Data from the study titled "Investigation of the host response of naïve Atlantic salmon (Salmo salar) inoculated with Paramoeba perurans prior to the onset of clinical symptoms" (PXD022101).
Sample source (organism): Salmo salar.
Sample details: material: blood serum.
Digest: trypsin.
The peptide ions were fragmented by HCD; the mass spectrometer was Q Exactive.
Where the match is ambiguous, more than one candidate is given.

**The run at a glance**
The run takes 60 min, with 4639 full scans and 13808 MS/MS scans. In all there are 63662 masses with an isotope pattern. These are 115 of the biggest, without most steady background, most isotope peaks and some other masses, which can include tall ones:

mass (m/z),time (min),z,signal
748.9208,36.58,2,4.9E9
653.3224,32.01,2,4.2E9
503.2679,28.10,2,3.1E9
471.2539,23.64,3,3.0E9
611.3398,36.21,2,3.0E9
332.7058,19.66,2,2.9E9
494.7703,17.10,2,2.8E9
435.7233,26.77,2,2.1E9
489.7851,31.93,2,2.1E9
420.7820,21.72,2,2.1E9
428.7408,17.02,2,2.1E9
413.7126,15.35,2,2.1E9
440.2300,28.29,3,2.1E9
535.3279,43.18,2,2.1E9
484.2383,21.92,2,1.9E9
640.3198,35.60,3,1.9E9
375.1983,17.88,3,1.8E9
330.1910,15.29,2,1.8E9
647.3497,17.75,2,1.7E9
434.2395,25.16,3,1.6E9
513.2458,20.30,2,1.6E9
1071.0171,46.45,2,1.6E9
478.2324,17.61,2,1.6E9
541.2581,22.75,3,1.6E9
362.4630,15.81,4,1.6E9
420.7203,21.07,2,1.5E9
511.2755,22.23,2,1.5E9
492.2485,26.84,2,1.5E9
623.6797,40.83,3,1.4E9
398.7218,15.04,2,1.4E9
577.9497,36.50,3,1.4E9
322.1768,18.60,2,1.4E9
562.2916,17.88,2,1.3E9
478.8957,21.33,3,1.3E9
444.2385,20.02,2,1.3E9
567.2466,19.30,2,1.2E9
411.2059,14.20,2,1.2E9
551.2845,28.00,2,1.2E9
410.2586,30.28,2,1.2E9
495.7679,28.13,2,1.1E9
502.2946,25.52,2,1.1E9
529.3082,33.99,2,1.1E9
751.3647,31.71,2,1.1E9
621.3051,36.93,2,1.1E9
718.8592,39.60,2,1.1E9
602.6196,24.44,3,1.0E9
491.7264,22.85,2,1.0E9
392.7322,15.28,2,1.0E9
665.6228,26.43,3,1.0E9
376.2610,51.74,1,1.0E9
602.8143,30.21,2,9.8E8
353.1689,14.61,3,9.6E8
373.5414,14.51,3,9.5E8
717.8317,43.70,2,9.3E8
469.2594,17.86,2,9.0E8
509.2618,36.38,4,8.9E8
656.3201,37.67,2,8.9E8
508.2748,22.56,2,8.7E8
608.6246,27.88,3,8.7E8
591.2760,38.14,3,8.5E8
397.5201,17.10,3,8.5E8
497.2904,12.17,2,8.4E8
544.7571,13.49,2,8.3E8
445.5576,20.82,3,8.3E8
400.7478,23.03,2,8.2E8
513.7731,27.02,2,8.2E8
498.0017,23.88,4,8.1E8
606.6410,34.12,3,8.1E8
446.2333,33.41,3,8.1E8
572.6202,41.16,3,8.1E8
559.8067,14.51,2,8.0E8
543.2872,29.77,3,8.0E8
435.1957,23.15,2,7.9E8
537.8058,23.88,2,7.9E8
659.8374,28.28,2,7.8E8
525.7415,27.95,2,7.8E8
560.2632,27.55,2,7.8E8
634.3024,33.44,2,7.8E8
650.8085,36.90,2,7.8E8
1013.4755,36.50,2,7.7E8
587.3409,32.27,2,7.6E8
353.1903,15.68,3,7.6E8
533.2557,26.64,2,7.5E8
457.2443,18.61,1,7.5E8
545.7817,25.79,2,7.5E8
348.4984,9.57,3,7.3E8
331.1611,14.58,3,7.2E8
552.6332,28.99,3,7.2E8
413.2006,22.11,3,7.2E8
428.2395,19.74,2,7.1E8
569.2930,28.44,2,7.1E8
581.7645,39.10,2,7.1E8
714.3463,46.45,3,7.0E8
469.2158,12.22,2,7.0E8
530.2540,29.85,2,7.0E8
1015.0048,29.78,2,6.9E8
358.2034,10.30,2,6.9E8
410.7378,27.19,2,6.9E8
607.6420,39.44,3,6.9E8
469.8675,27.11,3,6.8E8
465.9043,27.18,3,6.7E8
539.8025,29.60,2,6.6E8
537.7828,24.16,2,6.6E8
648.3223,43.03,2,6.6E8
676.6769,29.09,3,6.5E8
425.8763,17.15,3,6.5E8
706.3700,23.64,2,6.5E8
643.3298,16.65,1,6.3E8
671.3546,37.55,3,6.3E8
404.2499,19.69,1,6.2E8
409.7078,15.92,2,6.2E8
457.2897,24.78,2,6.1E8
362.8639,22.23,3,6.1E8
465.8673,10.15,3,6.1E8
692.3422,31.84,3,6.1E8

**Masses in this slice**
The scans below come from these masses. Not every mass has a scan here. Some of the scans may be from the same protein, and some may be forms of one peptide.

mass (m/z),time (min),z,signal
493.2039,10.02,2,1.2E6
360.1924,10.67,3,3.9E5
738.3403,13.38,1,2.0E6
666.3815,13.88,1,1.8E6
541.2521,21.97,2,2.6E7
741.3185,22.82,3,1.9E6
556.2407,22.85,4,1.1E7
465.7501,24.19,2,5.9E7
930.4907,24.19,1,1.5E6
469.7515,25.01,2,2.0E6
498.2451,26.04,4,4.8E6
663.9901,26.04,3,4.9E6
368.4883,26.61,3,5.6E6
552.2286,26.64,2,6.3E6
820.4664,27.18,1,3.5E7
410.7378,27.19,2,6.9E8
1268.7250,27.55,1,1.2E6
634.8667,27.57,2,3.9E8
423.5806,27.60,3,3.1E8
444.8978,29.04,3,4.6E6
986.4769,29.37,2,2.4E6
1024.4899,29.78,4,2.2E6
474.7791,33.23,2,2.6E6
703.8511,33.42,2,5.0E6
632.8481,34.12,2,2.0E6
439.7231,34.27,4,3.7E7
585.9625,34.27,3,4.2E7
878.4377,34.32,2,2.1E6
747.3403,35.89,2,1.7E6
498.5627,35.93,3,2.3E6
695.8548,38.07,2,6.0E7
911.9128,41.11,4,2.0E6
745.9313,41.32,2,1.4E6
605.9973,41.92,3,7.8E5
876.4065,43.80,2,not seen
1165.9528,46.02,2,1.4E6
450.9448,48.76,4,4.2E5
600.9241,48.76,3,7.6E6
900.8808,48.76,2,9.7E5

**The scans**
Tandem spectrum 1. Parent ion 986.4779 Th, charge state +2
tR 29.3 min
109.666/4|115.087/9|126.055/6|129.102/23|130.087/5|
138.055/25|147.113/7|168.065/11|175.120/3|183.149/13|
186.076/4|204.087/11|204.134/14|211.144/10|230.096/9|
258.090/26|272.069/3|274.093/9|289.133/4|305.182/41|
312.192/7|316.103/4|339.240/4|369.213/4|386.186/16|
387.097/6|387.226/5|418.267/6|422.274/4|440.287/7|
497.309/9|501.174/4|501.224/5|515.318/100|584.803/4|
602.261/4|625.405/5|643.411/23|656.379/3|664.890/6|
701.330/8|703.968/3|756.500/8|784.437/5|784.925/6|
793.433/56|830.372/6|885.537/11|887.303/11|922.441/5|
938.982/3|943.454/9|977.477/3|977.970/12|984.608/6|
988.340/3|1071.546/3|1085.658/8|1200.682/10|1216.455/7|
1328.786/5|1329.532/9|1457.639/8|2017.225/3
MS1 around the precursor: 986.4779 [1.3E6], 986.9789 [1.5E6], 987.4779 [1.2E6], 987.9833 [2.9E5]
Annotated peaks: {"y1": 147.11, "y2": 204.13, "y3": 305.18, "y4": 418.27, "y5": 515.32, "y6": 643.41, "y7": 756.50, "y8": 885.54, "y9": 984.61, "y10": 1085.66, "y11": 1200.68, "y12": 1328.79, "y12++": 664.89, "y14++": 793.43, "b2": 272.07, "b3": 387.10, "b7": 887.30, "b8": 988.34, "b10": 1216.46, "b11": 1329.53, "b12": 1457.64, "y1-H2O": 129.10, "y1-NH3": 130.09, "y5-H2O": 497.31, "y6-H2O": 625.41, "y12-NH3++": 656.38, "y14-H2O++": 784.44, "y14-NH3++": 784.93, "parent-H2O++": 977.48, "parent-NH3++": 977.97, "internal-PI-CO": 183.15, "internal-PI": 211.14, "internal-PC(+57.02)-CO": 230.10, "internal-PC(+57.02)": 258.09, "internal-C(+57.02)K": 289.13, "internal-PIT": 312.19, "internal-IKP": 339.24, "internal-PITG": 369.21, "internal-PC(+57.02)K": 386.19, "internal-KPIT": 440.29, "internal-PC(+57.02)KDT": 602.26, "internal-PC(+57.02)KDTV": 701.33}
First choice: C(+57.02)Q(-17.03)DPC(+57.02)KDTVEIKPITGK (confidence 75%); else none of these (confidence 25%)

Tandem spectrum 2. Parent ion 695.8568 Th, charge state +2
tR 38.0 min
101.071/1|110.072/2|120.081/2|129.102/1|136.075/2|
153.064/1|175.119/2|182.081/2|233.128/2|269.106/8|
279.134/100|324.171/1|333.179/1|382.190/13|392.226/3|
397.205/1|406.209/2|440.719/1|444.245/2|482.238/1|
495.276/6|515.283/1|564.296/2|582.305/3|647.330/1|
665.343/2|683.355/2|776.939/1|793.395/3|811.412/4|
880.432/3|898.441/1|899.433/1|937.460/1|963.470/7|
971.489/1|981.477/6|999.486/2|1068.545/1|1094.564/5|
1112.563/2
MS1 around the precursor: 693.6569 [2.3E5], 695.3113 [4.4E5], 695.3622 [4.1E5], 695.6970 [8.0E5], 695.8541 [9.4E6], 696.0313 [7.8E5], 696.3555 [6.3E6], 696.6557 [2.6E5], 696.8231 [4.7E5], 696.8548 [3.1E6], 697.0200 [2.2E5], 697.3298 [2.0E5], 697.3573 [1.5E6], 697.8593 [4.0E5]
Annotated peaks: {"y1": 182.08, "y2": 279.13, "b2": 269.11, "b3": 382.19, "b4": 495.28, "b5": 582.31, "b6": 683.36, "b7": 811.41, "b7++": 406.21, "b8": 898.44, "b9": 999.49, "b5-H2O": 564.30, "b6-H2O": 665.34, "b6-H2O++": 333.18, "b7-H2O": 793.40, "b7-H2O++": 397.21, "b8-H2O": 880.43, "b8-H2O++": 440.72, "b9-H2O": 981.48, "b10-H2O": 1094.56, "imm. Q": 101.07, "imm. H": 110.07, "imm. Y": 136.08}
First choice: MHLLSTQSTIPY (confidence 99%)

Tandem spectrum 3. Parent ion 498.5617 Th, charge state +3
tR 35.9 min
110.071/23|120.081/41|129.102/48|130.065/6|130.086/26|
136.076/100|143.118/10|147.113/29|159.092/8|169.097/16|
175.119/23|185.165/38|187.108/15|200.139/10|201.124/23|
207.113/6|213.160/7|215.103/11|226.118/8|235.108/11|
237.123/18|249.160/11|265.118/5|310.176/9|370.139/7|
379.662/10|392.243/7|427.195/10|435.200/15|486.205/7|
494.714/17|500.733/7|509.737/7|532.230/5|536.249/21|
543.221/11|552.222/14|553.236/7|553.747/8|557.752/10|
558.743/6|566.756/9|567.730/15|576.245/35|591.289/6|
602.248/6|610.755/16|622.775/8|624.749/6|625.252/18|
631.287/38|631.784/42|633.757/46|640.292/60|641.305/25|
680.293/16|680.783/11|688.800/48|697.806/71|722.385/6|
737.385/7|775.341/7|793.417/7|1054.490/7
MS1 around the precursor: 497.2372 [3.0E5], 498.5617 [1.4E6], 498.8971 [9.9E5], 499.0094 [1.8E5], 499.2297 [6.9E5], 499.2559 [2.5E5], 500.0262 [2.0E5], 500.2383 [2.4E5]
Annotated peaks: {"y1": 147.11, "y2": 310.18, "y7++": 509.74, "y8++": 566.76, "y9++": 640.29, "y9+++": 427.20, "y10++": 697.81, "b2": 215.10, "y1-H2O": 129.10, "y1-NH3": 130.09, "y7-H2O++": 500.73, "y8-H2O++": 557.75, "y9-H2O++": 631.29, "y9-NH3++": 631.78, "y10-H2O++": 688.80, "b6-H2O++": 370.14, "a2": 187.11, "internal-WIQY": 591.29, "imm. F": 120.08, "imm. Y": 136.08, "imm. W": 159.09}
First choice: VDFNKDWIQYK with a calcium ion in place of two protons (+37.947 Da); the site is not settled (confidence 90%)

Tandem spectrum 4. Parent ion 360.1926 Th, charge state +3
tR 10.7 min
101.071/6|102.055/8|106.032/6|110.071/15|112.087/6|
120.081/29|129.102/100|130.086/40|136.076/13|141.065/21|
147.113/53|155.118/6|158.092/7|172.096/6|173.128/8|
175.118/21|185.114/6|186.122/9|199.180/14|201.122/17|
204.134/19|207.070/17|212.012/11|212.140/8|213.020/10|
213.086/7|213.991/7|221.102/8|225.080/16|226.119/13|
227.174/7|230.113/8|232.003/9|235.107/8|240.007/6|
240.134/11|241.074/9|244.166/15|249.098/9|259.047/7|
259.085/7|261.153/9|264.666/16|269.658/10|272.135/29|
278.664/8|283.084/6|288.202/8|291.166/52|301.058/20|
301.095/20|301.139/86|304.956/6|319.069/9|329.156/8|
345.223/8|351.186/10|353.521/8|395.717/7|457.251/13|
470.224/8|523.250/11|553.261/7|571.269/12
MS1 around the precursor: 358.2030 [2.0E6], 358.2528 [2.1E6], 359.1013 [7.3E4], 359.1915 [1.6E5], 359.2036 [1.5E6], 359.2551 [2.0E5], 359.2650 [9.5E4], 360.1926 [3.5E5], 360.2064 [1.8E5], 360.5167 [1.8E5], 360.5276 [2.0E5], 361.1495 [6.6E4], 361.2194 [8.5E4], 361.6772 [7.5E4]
Annotated peaks: {"y1": 147.11, "y2": 261.15, "y4": 523.25, "b2": 272.14, "b3": 329.16, "b4": 457.25, "b5++": 278.66, "y1-H2O": 129.10, "y1-NH3": 130.09, "b5-H2O++": 269.66, "imm. R-NH3": 112.09, "imm. F": 120.08}
First choice: RDGKVDFNK (confidence 99%)

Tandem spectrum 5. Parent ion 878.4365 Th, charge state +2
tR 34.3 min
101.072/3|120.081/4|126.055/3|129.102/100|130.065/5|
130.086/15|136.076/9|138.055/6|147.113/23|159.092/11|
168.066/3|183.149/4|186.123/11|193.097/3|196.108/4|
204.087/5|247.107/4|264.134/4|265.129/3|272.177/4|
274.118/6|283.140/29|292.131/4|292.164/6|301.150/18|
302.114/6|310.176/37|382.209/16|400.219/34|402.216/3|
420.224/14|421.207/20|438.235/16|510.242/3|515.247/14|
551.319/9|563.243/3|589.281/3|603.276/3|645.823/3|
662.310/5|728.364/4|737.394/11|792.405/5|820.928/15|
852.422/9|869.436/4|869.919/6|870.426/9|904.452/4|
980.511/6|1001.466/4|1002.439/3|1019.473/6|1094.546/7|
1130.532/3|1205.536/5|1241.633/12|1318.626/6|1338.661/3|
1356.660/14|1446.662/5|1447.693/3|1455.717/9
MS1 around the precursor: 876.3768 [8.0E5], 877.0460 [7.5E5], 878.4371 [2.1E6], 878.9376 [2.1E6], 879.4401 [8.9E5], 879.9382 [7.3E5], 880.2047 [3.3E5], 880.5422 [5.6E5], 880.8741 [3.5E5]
Annotated peaks: {"y1": 147.11, "y2": 310.18, "y3": 438.24, "y4": 551.32, "y5": 737.39, "y6": 852.42, "y7": 980.51, "y8": 1094.55, "y9": 1241.63, "y10": 1356.66, "y11": 1455.72, "y11++": 728.36, "y12++": 792.41, "y13++": 820.93, "b3": 301.15, "b4": 400.22, "b5": 515.25, "b6": 662.31, "b8": 904.45, "b9": 1019.47, "b9++": 510.24, "b10": 1205.54, "b10++": 603.28, "b11": 1318.63, "y1-H2O": 129.10, "y1-NH3": 130.09, "y2-H2O": 292.16, "y3-H2O": 420.22, "y3-NH3": 421.21, "y10-H2O": 1338.66, "b3-H2O": 283.14, "b4-H2O": 382.21, "b9-H2O": 1001.47, "b9-NH3": 1002.44, "parent-H2O++": 869.44, "parent-NH3++": 869.92, "internal-GK": 186.12, "internal-DW-CO": 274.12, "internal-DW": 302.11, "imm. Q": 101.07, "imm. F": 120.08, "imm. Y": 136.08, "imm. W": 159.09, "parent-NH3++ 13C": 870.43}
First choice: DGKVDFNKDWIQYK (confidence 99%)

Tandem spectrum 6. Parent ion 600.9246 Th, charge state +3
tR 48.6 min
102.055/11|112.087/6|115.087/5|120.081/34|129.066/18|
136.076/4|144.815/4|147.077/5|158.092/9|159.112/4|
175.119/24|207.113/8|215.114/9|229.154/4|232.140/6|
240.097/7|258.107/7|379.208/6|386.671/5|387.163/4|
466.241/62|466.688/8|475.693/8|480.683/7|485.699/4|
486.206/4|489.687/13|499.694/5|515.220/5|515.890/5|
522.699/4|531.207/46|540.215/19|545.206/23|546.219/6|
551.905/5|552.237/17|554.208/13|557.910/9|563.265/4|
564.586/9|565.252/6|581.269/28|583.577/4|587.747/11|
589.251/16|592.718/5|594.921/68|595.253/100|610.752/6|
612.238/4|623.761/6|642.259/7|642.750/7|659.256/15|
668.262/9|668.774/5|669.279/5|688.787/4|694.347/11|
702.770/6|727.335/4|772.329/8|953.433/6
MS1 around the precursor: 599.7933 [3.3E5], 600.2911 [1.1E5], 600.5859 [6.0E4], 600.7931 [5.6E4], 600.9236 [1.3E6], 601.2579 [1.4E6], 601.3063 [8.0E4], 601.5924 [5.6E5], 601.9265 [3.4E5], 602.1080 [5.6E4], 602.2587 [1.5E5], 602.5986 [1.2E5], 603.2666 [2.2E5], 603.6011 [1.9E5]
Annotated peaks: {"y1": 175.12, "y2": 232.14, "y3": 379.21, "y4": 466.24, "y5": 581.27, "y6": 694.35, "y9++": 592.72, "y10++": 642.26, "y12++": 772.33, "y12+++": 515.22, "y13+++": 557.91, "b2": 258.11, "y1-NH3": 158.09, "y2-NH3": 215.11, "y5-H2O": 563.27, "b2-H2O": 240.10, "b3-H2O": 387.16, "a1": 102.06, "parent-H2O+++": 594.92, "parent-NH3+++": 595.25, "imm. R-NH3": 112.09, "imm. F": 120.08, "imm. Y": 136.08}
First choice: EQFLVYC(+57.02)EIDSFGR with a calcium ion in place of two protons (+37.947 Da); the site is not settled (confidence 90%)

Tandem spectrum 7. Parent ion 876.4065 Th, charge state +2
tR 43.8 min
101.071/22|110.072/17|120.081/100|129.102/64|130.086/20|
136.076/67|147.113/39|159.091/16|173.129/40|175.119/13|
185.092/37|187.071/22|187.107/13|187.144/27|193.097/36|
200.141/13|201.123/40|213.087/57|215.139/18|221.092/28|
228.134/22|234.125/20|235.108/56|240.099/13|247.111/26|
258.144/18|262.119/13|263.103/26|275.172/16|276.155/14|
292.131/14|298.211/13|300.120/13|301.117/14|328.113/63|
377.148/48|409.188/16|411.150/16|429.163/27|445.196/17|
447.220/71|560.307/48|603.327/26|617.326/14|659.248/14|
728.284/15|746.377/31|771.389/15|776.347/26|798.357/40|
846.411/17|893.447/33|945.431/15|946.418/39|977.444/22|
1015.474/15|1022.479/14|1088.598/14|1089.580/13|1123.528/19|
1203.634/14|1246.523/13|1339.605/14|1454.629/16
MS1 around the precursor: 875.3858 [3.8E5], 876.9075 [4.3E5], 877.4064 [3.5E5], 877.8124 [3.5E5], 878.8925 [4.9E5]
Annotated peaks: {"y1": 147.11, "y2": 276.16, "y4": 447.22, "y5": 560.31, "y6": 746.38, "y7": 893.45, "y8": 1022.48, "y9": 1123.53, "y11": 1339.61, "y12": 1454.63, "y13++": 776.35, "b2": 201.12, "y1-H2O": 129.10, "y1-NH3": 130.09, "y2-H2O": 258.14, "a2": 173.13, "internal-SPD": 300.12, "internal-PDD": 328.11, "internal-PDDTTE": 659.25, "imm. F": 120.08, "imm. W": 159.09}
First choice: LSPDDTTEFWLGNEK (confidence 99%)

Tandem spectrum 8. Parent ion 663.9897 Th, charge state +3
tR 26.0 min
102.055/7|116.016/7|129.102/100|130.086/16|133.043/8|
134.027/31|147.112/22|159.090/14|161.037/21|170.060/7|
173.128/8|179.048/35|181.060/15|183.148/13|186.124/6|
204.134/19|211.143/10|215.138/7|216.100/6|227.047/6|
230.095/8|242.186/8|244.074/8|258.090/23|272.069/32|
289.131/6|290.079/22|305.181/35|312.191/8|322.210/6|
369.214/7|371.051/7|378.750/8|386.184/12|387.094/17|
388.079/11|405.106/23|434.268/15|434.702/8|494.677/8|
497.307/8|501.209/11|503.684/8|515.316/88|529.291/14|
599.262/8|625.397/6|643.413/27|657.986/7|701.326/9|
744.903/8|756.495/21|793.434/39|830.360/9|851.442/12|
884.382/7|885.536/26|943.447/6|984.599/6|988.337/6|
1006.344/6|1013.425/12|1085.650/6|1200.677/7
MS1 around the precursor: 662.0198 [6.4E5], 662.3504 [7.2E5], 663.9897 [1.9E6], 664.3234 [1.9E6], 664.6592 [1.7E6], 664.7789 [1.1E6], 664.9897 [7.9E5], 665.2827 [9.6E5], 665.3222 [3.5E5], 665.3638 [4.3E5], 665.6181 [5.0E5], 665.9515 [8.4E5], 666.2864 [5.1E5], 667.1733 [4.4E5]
Annotated peaks: {"y1": 147.11, "y2": 204.13, "y3": 305.18, "y5": 515.32, "y6": 643.41, "y6++": 322.21, "y7": 756.50, "y7++": 378.75, "y8": 885.54, "y9": 984.60, "y10": 1085.65, "y11": 1200.68, "y13++": 744.90, "y14++": 793.43, "y14+++": 529.29, "b2": 290.08, "b3": 405.11, "b8": 1006.34, "b8++": 503.68, "y1-H2O": 129.10, "y1-NH3": 130.09, "y2-H2O": 186.12, "y5-H2O": 497.31, "y6-H2O": 625.40, "y8-H2O++": 434.27, "b2-H2O": 272.07, "b3-H2O": 387.09, "b3-NH3": 388.08, "b8-H2O": 988.34, "b8-H2O++": 494.68, "a1": 133.04, "parent-H2O+++": 657.99, "internal-PI-CO": 183.15, "internal-PI": 211.14, "internal-IT": 215.14, "internal-PC(+57.02)-CO": 230.10, "internal-IK": 242.19, "internal-PC(+57.02)": 258.09, "internal-C(+57.02)K": 289.13, "internal-PIT": 312.19, "internal-PITG": 369.21, "internal-PC(+57.02)K": 386.18, "internal-DPC(+57.02)K": 501.21, "internal-PC(+57.02)KDTV": 701.33, "imm. E": 102.06}
First choice: C(+57.02)Q(+0.98)DPC(+57.02)KDTVEIKPITGK (confidence 98%)

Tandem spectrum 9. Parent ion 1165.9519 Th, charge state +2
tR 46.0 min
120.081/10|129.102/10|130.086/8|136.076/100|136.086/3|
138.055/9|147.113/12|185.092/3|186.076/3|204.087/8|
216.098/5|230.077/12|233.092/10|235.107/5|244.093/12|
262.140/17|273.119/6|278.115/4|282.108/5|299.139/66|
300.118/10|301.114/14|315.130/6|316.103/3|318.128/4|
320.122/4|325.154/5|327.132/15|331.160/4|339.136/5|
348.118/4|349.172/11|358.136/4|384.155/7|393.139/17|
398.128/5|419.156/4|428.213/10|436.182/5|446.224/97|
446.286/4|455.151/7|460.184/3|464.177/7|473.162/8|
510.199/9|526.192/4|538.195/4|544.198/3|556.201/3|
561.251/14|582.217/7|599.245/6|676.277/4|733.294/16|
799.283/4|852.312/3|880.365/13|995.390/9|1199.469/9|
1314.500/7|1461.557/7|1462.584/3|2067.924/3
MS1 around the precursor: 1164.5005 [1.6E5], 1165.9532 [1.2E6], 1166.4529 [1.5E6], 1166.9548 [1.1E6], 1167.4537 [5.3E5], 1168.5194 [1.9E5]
Annotated peaks: {"y1": 147.11, "y2": 262.14, "y3": 349.17, "y4": 446.22, "y5": 561.25, "y6": 676.28, "y7": 733.29, "y8": 880.37, "y9": 995.39, "y11": 1199.47, "y12": 1314.50, "y13": 1461.56, "b2": 327.13, "b3": 384.16, "b5": 556.20, "b8": 799.28, "y1-H2O": 129.10, "y1-NH3": 130.09, "y3-H2O": 331.16, "y4-H2O": 428.21, "b5-H2O": 538.20, "b9-H2O": 852.31, "a2": 299.14, "internal-PS": 185.09, "internal-GGD": 230.08, "internal-GDA": 244.09, "internal-YGG": 278.12, "internal-DPS-H2O": 282.11, "internal-DPS": 300.12, "internal-GGDA": 301.11, "internal-AGDA": 315.13, "internal-FDG": 320.12, "internal-YGGD": 393.14, "imm. F": 120.08, "imm. Y": 136.08}
First choice: YYGGDAGDAFDGFDFGDDPSDK (confidence 99%)

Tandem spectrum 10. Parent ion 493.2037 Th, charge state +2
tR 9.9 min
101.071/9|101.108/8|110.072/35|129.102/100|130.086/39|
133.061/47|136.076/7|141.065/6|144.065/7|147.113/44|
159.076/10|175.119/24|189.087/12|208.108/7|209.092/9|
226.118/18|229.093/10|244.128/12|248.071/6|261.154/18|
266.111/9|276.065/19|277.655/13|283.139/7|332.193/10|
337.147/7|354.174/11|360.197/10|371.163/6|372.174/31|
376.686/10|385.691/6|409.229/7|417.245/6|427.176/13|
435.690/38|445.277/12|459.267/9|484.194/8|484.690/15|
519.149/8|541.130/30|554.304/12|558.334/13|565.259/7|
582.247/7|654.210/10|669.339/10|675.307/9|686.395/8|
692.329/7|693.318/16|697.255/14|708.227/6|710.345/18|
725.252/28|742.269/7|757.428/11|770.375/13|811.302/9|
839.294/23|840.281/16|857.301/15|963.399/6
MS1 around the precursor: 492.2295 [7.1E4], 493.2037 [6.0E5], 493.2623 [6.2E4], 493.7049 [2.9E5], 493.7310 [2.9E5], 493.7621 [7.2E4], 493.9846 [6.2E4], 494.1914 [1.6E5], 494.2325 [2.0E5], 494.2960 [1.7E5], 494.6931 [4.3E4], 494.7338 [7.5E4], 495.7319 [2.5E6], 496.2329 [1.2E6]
Annotated peaks: {"y1": 147.11, "y2": 261.15, "y3": 332.19, "y4": 445.28, "y6": 710.35, "y7++": 435.69, "b2": 276.07, "b4": 541.13, "b5": 654.21, "b6": 725.25, "b7": 839.29, "y1-H2O": 129.10, "y1-NH3": 130.09, "y2-NH3": 244.13, "y5-NH3": 565.26, "y6-H2O": 692.33, "y6-NH3": 693.32, "y7-NH3++": 427.18, "b6-NH3": 708.23, "a2": 248.07, "a6": 697.26, "a7": 811.30, "parent-H2O++": 484.19, "parent-NH3++": 484.69, "imm. Q": 101.07, "imm. K": 101.11}
First choice: DC(+57.02)QDIANK plus a sodium ion in place of a proton (+21.982 Da), site not determined (confidence 90%)

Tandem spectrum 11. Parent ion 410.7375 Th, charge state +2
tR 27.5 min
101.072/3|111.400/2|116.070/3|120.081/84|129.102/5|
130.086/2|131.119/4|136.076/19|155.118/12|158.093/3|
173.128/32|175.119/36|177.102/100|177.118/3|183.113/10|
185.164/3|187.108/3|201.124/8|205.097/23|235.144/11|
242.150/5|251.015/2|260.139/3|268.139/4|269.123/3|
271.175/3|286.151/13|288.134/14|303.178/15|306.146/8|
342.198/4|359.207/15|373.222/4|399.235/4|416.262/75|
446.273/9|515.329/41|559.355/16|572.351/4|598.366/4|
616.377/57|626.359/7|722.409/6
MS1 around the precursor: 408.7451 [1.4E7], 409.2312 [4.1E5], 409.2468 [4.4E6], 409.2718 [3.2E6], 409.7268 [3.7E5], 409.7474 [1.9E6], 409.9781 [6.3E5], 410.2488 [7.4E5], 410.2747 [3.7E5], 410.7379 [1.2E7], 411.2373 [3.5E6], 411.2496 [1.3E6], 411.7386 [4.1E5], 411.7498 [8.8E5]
Annotated peaks: {"y1": 175.12, "y2": 303.18, "y3": 416.26, "y4": 515.33, "y5": 616.38, "b2": 205.10, "b3": 306.15, "y1-NH3": 158.09, "y2-NH3": 286.15, "y3-NH3": 399.24, "y5-H2O": 598.37, "y6-H2O++": 373.22, "b3-H2O": 288.13, "a2": 177.10, "internal-TV-CO": 173.13, "internal-TV-H2O": 183.11, "internal-TV": 201.12, "internal-LQ": 242.15, "imm. Q": 101.07, "imm. F": 120.08}
First choice: GFTVLQR (confidence 99%)

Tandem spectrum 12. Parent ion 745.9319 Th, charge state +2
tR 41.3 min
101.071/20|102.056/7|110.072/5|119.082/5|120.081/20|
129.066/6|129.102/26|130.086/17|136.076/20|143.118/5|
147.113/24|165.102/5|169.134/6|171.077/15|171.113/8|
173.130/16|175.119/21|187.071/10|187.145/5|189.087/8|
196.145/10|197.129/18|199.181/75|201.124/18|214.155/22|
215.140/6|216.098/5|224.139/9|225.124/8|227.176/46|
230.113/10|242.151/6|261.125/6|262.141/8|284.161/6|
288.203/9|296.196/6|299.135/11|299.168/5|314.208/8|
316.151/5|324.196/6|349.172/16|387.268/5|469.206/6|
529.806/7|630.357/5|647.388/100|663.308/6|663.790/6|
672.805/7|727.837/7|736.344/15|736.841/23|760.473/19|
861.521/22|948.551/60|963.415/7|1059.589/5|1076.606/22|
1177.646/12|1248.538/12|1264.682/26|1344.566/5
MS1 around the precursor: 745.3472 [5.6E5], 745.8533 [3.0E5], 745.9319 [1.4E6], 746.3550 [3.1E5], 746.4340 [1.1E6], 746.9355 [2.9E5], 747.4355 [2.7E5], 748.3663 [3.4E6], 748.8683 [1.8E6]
Annotated peaks: {"y1": 175.12, "y2": 288.20, "y3": 387.27, "y5": 647.39, "y6": 760.47, "y7": 861.52, "y8": 948.55, "y9": 1076.61, "y11": 1264.68, "b2": 227.18, "b3": 314.21, "y9-NH3": 1059.59, "y9-H2O++": 529.81, "b3-H2O": 296.20, "a2": 199.18, "internal-ST-H2O": 171.08, "internal-LS-CO": 173.13, "internal-TI-CO": 187.15, "internal-ST": 189.09, "internal-TI-H2O": 197.13, "internal-LS": 201.12, "internal-TI": 215.14, "internal-QS": 216.10, "internal-TQ": 230.11, "internal-PY": 261.13, "imm. Q": 101.07, "imm. Y": 136.08}
First choice: LLSTQSTIPYVLR (confidence 99%)

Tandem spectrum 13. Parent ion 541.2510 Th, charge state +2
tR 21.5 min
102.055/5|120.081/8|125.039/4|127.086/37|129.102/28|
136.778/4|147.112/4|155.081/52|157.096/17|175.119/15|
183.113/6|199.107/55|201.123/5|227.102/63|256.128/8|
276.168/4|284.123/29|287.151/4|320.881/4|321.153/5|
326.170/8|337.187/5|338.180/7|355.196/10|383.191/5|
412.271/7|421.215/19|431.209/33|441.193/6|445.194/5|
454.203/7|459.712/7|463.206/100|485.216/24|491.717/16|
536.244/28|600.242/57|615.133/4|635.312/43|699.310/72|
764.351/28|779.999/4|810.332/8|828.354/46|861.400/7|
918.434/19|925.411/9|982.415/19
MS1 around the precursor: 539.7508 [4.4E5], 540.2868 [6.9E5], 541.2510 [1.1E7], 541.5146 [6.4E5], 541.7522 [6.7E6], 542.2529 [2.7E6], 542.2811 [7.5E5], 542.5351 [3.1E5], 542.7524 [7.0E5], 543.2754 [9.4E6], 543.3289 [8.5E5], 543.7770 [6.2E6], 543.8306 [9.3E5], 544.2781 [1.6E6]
Annotated peaks: {"y1": 175.12, "y2": 338.18, "y3": 485.22, "y4": 600.24, "y5": 699.31, "y6": 828.35, "y7": 925.41, "y7++": 463.21, "y8++": 491.72, "b2": 157.10, "b4": 383.19, "y2-NH3": 321.15, "y3-CH4SO": 421.22, "y4-CH4SO": 536.24, "y5-CH4SO": 635.31, "y6-CH4SO": 764.35, "y7-CH4SO++": 431.21, "y7-H2O++": 454.20, "y8-CH4SO": 918.43, "a2": 129.10, "a4": 355.20, "internal-GP-CO": 127.09, "internal-GP": 155.08, "internal-PE-CO": 199.11, "internal-PE": 227.10, "internal-GPE": 284.12, "internal-PEV": 326.17, "internal-PEVD": 441.19, "imm. E": 102.06}
First choice: VGPEVDM(+15.99)YR (confidence 99%)

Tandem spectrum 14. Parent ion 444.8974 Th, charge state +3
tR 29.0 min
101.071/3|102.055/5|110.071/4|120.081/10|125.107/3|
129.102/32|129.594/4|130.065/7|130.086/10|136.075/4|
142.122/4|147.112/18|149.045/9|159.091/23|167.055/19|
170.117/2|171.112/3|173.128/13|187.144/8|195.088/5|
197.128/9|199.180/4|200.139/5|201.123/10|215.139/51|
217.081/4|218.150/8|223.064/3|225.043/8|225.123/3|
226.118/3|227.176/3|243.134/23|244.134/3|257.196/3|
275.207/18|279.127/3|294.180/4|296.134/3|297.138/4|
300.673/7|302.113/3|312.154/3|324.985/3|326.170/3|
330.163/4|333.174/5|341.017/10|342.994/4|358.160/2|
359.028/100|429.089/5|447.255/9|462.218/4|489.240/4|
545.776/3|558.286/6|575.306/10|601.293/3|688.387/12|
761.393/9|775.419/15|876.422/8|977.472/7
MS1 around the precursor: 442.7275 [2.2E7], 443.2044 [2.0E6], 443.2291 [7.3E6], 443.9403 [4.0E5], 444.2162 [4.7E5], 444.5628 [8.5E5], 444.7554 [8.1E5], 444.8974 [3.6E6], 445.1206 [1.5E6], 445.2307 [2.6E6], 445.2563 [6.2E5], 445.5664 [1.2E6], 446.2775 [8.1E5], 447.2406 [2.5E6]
Annotated peaks: {"y1": 147.11, "y2": 275.21, "y4": 447.26, "y6": 761.39, "y7": 876.42, "y8": 977.47, "y8++": 489.24, "y9++": 545.78, "b2": 243.13, "y1-H2O": 129.10, "y1-NH3": 130.09, "y2-H2O": 257.20, "y2-NH3++": 129.59, "y5-NH3": 558.29, "y10-H2O++": 601.29, "b2-H2O": 225.12, "a2": 215.14, "internal-LTD-H2O": 312.15, "internal-LTD": 330.16, "imm. Q": 101.07, "imm. E": 102.06, "imm. W": 159.09}
First choice: IELTDWQGN(+0.98)KK (confidence 98%)

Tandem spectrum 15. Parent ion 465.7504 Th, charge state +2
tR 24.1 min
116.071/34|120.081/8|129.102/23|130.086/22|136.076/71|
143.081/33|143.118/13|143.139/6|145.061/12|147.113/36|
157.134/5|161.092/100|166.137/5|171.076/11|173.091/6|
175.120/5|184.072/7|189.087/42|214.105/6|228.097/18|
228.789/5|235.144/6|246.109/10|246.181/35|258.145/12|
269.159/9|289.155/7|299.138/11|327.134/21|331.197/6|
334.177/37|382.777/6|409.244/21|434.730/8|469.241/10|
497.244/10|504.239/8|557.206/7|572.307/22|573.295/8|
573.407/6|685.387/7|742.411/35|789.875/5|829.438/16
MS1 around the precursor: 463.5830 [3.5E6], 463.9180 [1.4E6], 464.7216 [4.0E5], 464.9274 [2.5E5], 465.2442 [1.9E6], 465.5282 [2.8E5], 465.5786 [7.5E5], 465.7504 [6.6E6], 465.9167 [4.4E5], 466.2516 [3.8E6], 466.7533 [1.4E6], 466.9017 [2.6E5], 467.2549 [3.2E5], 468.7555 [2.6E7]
Annotated peaks: {"y1": 147.11, "y2": 246.18, "y3": 409.24, "y4": 572.31, "y5": 685.39, "y6": 742.41, "y7": 829.44, "b2": 189.09, "b3": 246.11, "y1-H2O": 129.10, "y1-NH3": 130.09, "b2-H2O": 171.08, "b3-H2O": 228.10, "b5-H2O": 504.24, "a2": 161.09, "internal-SG": 145.06, "internal-SGL": 258.15, "internal-YY-CO": 299.14, "internal-YY": 327.13, "internal-GLY": 334.18, "imm. Y": 136.08}
First choice: TSGLYYVK (confidence 99%)

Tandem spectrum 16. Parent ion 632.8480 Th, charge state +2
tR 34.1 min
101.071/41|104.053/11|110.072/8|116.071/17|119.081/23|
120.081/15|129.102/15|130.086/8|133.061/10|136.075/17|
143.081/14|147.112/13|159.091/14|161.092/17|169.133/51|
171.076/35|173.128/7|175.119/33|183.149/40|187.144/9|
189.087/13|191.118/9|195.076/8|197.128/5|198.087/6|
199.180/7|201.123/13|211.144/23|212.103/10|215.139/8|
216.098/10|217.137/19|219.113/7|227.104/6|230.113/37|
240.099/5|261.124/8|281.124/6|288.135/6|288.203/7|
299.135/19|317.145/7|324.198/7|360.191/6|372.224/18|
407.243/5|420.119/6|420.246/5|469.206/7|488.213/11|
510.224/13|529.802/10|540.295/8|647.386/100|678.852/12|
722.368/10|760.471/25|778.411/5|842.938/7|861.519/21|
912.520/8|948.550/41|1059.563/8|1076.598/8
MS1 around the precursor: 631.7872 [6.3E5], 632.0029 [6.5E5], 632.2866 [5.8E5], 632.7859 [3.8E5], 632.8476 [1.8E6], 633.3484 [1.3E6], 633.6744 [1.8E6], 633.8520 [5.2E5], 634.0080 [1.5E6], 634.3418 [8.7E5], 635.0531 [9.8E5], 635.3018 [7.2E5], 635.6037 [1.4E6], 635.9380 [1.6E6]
Relative to scan 12, the neutral mass is about 226.17 Da lighter. Recurring here: that scan's y1, y2, y5, y6, y7 and y8.
Annotated peaks: {"y1": 175.12, "y2": 288.20, "y5": 647.39, "y5++": 324.20, "y6": 760.47, "y7": 861.52, "y8": 948.55, "b2": 189.09, "b3": 317.15, "y6-NH3++": 372.22, "y9-H2O++": 529.80, "b2-H2O": 171.08, "b3-H2O": 299.14, "a2": 161.09, "internal-PYV": 360.19, "imm. Q": 101.07, "imm. Y": 136.08}
First choice: STQSTIPYVLR (confidence 99%)

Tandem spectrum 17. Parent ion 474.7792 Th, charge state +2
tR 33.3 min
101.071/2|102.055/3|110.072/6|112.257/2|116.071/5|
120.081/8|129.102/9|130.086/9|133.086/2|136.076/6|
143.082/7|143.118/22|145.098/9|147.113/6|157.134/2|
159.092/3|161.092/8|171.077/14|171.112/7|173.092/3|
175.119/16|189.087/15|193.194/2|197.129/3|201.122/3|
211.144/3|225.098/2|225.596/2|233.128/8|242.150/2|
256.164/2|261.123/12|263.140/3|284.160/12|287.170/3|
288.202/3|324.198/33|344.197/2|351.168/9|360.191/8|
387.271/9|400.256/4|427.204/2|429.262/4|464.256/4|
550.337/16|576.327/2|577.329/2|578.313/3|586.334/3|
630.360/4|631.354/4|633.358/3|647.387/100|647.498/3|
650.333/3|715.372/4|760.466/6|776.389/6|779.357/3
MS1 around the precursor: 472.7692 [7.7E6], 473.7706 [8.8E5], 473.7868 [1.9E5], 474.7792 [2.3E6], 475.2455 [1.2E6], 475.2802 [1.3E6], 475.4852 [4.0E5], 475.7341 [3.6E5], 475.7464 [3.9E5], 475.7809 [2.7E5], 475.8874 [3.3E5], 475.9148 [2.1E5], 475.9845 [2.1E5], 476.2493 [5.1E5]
Relative to scan 16, this peptide measures about 316.14 Da lighter. Recurring here: scan 16's b2, y1, y2, y5, y5++ and y6.
Annotated peaks: {"y1": 175.12, "y2": 288.20, "y3": 387.27, "y4": 550.34, "y5": 647.39, "y5++": 324.20, "y6": 760.47, "b2": 189.09, "y5-NH3": 630.36, "b2-H2O": 171.08, "b3-H2O": 284.16, "a2": 161.09, "internal-IP": 211.14, "internal-PY-CO": 233.13, "internal-PY": 261.12, "internal-YV": 263.14, "internal-PYV": 360.19, "imm. Y": 136.08}
First choice: STIPYVLR (confidence 99%)

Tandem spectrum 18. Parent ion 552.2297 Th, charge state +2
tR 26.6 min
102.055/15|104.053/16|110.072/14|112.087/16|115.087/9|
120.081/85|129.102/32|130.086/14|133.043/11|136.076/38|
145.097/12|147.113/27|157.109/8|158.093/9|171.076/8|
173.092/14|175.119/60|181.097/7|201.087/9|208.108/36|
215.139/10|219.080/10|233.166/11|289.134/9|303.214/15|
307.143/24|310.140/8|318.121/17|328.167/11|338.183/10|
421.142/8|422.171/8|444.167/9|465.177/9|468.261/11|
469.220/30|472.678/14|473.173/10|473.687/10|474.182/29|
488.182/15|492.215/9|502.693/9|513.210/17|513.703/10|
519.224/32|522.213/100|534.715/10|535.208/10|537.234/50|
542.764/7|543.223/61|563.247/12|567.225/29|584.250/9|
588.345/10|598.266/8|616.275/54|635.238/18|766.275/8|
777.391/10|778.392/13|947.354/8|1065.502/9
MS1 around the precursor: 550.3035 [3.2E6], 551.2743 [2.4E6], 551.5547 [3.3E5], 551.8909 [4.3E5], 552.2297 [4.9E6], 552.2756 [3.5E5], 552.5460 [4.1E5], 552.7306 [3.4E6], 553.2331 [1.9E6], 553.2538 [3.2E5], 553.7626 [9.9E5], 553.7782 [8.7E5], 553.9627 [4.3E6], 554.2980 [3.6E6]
Compared with scan 13, the neutral mass is about 21.96 Da heavier. Shared peaks include scan 13's y1 and y2. Shifted by that mass, divided by the ion's charge: that scan's y7 to 947.35, y7++ to 474.18, y8++ to 502.69.
Annotated peaks: {"y1": 175.12, "y2": 338.18, "y3": 469.22, "y4": 584.25, "y7": 947.35, "y7++": 474.18, "y8++": 502.69, "b4": 421.14, "b6": 635.24, "b7": 766.28, "y1-H2O": 157.11, "y1-NH3": 158.09, "y4-NH3": 567.23, "y7-H2O++": 465.18, "a2": 129.10, "parent-H2O++": 543.22, "imm. M": 104.05, "imm. R-NH3": 112.09, "imm. Y": 136.08}
First choice: VGPEVDMYR, carrying a calcium ion in place of two protons (+37.947 Da) at an undetermined site (confidence 90%)

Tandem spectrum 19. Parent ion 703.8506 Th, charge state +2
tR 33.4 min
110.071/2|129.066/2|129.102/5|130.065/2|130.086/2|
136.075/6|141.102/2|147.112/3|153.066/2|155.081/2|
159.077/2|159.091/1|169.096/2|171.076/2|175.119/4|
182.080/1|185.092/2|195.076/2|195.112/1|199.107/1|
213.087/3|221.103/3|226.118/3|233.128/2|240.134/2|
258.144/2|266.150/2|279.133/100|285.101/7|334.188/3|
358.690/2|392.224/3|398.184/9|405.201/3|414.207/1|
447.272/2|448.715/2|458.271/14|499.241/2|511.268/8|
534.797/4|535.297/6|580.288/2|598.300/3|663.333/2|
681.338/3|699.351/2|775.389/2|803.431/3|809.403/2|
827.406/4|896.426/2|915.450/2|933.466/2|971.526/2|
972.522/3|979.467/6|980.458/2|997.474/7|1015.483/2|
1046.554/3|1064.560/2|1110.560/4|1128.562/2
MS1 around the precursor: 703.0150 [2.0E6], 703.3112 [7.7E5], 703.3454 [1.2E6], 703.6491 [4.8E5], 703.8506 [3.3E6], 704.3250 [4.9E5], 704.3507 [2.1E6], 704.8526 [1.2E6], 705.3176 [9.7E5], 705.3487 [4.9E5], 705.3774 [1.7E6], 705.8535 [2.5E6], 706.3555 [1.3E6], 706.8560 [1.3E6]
Relative to scan 2, the neutral mass is about 15.99 Da heavier. Recurring here: that scan's y1 and y2. Shifted by that mass: scan 2's b2 to 285.10, b3 to 398.18, b4 to 511.27, b5 to 598.30, b6 to 699.35.
Annotated peaks: {"y1": 182.08, "y2": 279.13, "y7": 809.40, "y8": 896.43, "b2": 285.10, "b3": 398.18, "b4": 511.27, "b5": 598.30, "b6": 699.35, "b7": 827.41, "b7++": 414.21, "b9": 1015.48, "b10": 1128.56, "b2-CH4SO": 221.10, "b3-CH4SO": 334.19, "b4-CH4SO": 447.27, "b6-H2O": 681.34, "b7-H2O++": 405.20, "b8-H2O++": 448.72, "b9-H2O": 997.47, "b9-H2O++": 499.24, "b10-H2O": 1110.56, "imm. H": 110.07, "imm. Y": 136.08}
First choice: M(+15.99)HLLSTQSTIPY (confidence 98%)

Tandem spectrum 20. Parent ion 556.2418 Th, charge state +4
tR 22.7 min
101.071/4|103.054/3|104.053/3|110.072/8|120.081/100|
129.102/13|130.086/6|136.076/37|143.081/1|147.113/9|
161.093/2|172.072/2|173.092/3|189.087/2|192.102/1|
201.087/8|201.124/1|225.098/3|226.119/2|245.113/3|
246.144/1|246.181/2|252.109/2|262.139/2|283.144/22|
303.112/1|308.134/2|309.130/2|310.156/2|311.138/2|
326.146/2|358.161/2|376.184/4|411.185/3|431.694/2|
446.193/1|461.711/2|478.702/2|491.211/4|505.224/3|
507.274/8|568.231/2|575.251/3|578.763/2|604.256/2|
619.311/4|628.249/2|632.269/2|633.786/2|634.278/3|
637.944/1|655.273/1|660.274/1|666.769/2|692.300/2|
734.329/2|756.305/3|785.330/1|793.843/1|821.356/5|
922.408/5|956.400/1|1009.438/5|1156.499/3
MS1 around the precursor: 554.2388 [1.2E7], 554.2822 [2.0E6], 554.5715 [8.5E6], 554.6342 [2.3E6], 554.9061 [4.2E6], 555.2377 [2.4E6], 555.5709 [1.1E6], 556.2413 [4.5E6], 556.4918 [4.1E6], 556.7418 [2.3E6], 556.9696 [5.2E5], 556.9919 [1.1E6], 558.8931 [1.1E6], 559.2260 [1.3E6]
Annotated peaks: {"y1": 147.11, "y2": 262.14, "y3": 376.18, "y4": 491.21, "y5": 619.31, "y5++": 310.16, "y6": 734.33, "y7": 821.36, "y7++": 411.19, "y8": 922.41, "y8++": 461.71, "y9": 1009.44, "y9++": 505.22, "y10": 1156.50, "y10++": 578.76, "y14++": 793.84, "y15+++": 575.25, "y16+++": 604.26, "y17++": 956.40, "y17+++": 637.94, "y18+++": 692.30, "b2": 311.14, "y1-H2O": 129.10, "y1-NH3": 130.09, "y2-NH3": 245.11, "y11-H2O++": 633.79, "y11-NH3++": 634.28, "y14-NH3++": 785.33, "a2": 283.14, "internal-TS-CO": 161.09, "internal-NG": 172.07, "internal-TS": 189.09, "internal-SH": 225.10, "internal-HN": 252.11, "internal-NGM": 303.11, "internal-TSH-H2O": 308.13, "internal-HNG": 309.13, "internal-TSH": 326.15, "imm. Q": 101.07, "imm. M": 104.05, "imm. H": 110.07, "imm. F": 120.08, "imm. Y": 136.08}
First choice: FYTSHNGMQFSTSDKDNDK (confidence 99%)

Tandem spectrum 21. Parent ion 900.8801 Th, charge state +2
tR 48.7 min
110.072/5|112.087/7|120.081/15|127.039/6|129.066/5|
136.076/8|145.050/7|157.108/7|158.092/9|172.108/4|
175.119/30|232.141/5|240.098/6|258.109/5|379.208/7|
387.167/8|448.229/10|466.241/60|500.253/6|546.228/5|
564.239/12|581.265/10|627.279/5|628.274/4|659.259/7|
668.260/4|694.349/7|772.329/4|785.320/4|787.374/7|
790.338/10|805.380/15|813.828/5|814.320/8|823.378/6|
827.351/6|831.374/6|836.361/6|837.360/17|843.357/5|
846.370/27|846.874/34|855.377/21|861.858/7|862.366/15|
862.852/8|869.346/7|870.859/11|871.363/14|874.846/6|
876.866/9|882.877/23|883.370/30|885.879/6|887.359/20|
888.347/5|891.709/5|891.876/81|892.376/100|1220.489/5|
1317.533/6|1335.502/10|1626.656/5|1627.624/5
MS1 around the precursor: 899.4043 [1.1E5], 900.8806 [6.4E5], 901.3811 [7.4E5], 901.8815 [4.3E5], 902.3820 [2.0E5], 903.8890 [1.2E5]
Annotated peaks: -
First choice: unassigned

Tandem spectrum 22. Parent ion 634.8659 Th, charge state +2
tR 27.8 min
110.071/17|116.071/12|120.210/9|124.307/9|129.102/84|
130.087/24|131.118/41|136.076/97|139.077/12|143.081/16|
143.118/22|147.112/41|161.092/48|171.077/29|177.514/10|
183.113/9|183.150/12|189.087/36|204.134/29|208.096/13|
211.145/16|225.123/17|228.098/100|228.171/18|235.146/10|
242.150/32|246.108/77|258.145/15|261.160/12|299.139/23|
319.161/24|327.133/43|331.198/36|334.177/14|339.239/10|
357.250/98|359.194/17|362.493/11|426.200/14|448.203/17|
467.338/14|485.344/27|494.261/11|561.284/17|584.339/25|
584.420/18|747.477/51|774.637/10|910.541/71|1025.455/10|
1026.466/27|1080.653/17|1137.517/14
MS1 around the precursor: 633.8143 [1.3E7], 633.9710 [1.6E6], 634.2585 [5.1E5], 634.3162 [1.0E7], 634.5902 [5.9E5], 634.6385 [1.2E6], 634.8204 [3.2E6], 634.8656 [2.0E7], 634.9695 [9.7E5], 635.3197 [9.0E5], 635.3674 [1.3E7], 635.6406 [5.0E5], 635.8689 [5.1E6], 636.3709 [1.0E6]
Against scan 15, this peptide measures about 338.23 Da heavier. Recurring here: that scan's b2, b3 and y1. Shifted by that mass: that scan's y2 to 584.42 (y5 here), y3 to 747.48 (y6 here), y4 to 910.54 (y7 here), y6 to 1080.65 (y9 here).
Annotated peaks: {"y1": 147.11, "y3": 357.25, "y4": 485.34, "y5": 584.42, "y6": 747.48, "y7": 910.54, "y9": 1080.65, "y10++": 584.34, "b2": 189.09, "b3": 246.11, "b4": 359.19, "y1-H2O": 129.10, "y1-NH3": 130.09, "y3-H2O": 339.24, "y4-H2O": 467.34, "b2-H2O": 171.08, "b3-H2O": 228.10, "a2": 161.09, "a4": 331.20, "internal-PL-CO": 183.15, "internal-PL": 211.15, "internal-VK": 228.17, "internal-SGL": 258.15, "internal-YY-CO": 299.14, "internal-YY": 327.13, "internal-GLY": 334.18, "internal-YYV": 426.20, "imm. Y": 136.08}
First choice: TSGLYYVKPLK (confidence 99%)

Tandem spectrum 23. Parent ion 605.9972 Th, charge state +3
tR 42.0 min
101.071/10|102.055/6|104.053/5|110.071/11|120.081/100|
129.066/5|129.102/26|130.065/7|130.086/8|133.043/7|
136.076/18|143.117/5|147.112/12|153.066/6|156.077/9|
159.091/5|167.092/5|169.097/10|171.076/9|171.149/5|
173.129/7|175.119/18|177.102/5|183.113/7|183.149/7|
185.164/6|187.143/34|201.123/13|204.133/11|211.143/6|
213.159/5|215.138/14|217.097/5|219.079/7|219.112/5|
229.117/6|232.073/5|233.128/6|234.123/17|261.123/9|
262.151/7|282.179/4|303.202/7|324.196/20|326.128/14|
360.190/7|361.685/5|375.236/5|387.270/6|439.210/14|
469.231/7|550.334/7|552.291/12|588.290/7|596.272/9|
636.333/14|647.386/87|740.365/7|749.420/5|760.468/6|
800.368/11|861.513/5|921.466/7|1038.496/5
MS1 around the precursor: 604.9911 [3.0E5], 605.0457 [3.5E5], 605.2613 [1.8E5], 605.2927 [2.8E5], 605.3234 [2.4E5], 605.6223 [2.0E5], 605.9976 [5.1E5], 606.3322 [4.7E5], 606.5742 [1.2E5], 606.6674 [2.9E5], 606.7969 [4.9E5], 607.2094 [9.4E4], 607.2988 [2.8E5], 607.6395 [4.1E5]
Annotated peaks: {"y1": 175.12, "y3": 387.27, "y4": 550.33, "y5": 647.39, "y5++": 324.20, "y6": 760.47, "y7": 861.51, "b2": 326.13, "b3": 439.21, "b4": 552.29, "b6": 740.37, "b6-H2O++": 361.69, "b8-H2O++": 469.23, "b9-H2O": 1038.50, "internal-PYV": 360.19, "imm. Q": 101.07, "imm. M": 104.05, "imm. H": 110.07, "imm. Y": 136.08}
First choice: MH(+57.02)LLSTQSTIPYVLR (confidence 45%); else (+57.02)-MHLLSTQSTIPYVLR (confidence 25%); else none of these (confidence 30%)

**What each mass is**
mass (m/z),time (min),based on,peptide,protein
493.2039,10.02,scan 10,"DC(+57.02)QDIANK, carrying a sodium ion in place of a proton (+21.982 Da) at an undetermined site",fgg
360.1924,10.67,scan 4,RDGKVDFNK,fgg
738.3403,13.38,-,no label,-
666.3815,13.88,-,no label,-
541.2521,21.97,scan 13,VGPEVDM(+15.99)YR,fgg
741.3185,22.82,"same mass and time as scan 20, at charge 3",FYTSHNGMQFSTSDKDNDK,fgg
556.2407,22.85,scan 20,FYTSHNGMQFSTSDKDNDK,fgg
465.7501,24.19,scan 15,TSGLYYVK,fgg
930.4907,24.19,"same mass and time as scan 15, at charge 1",TSGLYYVK,fgg
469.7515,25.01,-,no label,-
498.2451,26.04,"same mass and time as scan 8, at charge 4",C(+57.02)Q(+0.98)DPC(+57.02)KDTVEIKPITGK,fgg
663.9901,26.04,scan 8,C(+57.02)Q(+0.98)DPC(+57.02)KDTVEIKPITGK,fgg
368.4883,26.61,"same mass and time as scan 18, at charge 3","VGPEVDMYR, carrying a calcium ion in place of two protons (+37.947 Da) at an undetermined site",fgg
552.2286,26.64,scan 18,"VGPEVDMYR and a calcium ion in place of two protons (+37.947 Da), position not fixed by the fragments",fgg
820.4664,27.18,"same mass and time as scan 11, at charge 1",GFTVLQR,fgg
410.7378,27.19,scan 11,GFTVLQR,fgg
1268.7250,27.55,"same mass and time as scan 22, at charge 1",TSGLYYVKPLK,fgg
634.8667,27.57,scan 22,TSGLYYVKPLK,fgg
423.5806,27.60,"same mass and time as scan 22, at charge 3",TSGLYYVKPLK,fgg
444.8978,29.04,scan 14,IELTDWQGN(+0.98)KK,fgg
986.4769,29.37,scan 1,C(+57.02)Q(-17.03)DPC(+57.02)KDTVEIKPITGK (uncertain),"fgg, if the peptide is right"
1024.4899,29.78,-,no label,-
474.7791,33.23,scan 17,STIPYVLR,fgg
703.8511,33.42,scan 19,M(+15.99)HLLSTQSTIPY,fgg
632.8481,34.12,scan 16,STQSTIPYVLR,fgg
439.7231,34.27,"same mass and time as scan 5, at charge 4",DGKVDFNKDWIQYK,fgg
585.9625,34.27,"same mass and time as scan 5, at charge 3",DGKVDFNKDWIQYK,fgg
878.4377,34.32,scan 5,DGKVDFNKDWIQYK,fgg
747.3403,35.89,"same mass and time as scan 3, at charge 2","VDFNKDWIQYK and a calcium ion in place of two protons (+37.947 Da), position not fixed by the fragments",fgg
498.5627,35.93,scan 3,VDFNKDWIQYK with a calcium ion in place of two protons (+37.947 Da) (unlocalised),fgg
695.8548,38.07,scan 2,MHLLSTQSTIPY,fgg
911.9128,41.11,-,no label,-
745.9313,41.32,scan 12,LLSTQSTIPYVLR,fgg
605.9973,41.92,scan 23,MH(+57.02)LLSTQSTIPYVLR (only a guess),"fgg, if the peptide is right"
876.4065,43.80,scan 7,LSPDDTTEFWLGNEK,fgg
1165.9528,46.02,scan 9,YYGGDAGDAFDGFDFGDDPSDK,fgg
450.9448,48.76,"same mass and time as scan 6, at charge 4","EQFLVYC(+57.02)EIDSFGR plus a calcium ion in place of two protons (+37.947 Da), site not determined",fgg
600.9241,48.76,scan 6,EQFLVYC(+57.02)EIDSFGR with a calcium ion in place of two protons (+37.947 Da) (unlocalised),fgg
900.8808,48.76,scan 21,no label,-

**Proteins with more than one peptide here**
- Scans 2, 3, 4, 5, 6, 7, 8, 9, 10, 11, 12, 13, 14, 15, 16, 17, 18, 19, 20 and 22: 18 peptides of Fibrinogen gamma chain (fgg, A0A1S3RF10). These scans cover residues 154-178, 182-192, 195-215, 217-231, 237-277, 286-294 and 300-340 of its 429 residues. Scans 1 and 23 may belong here too.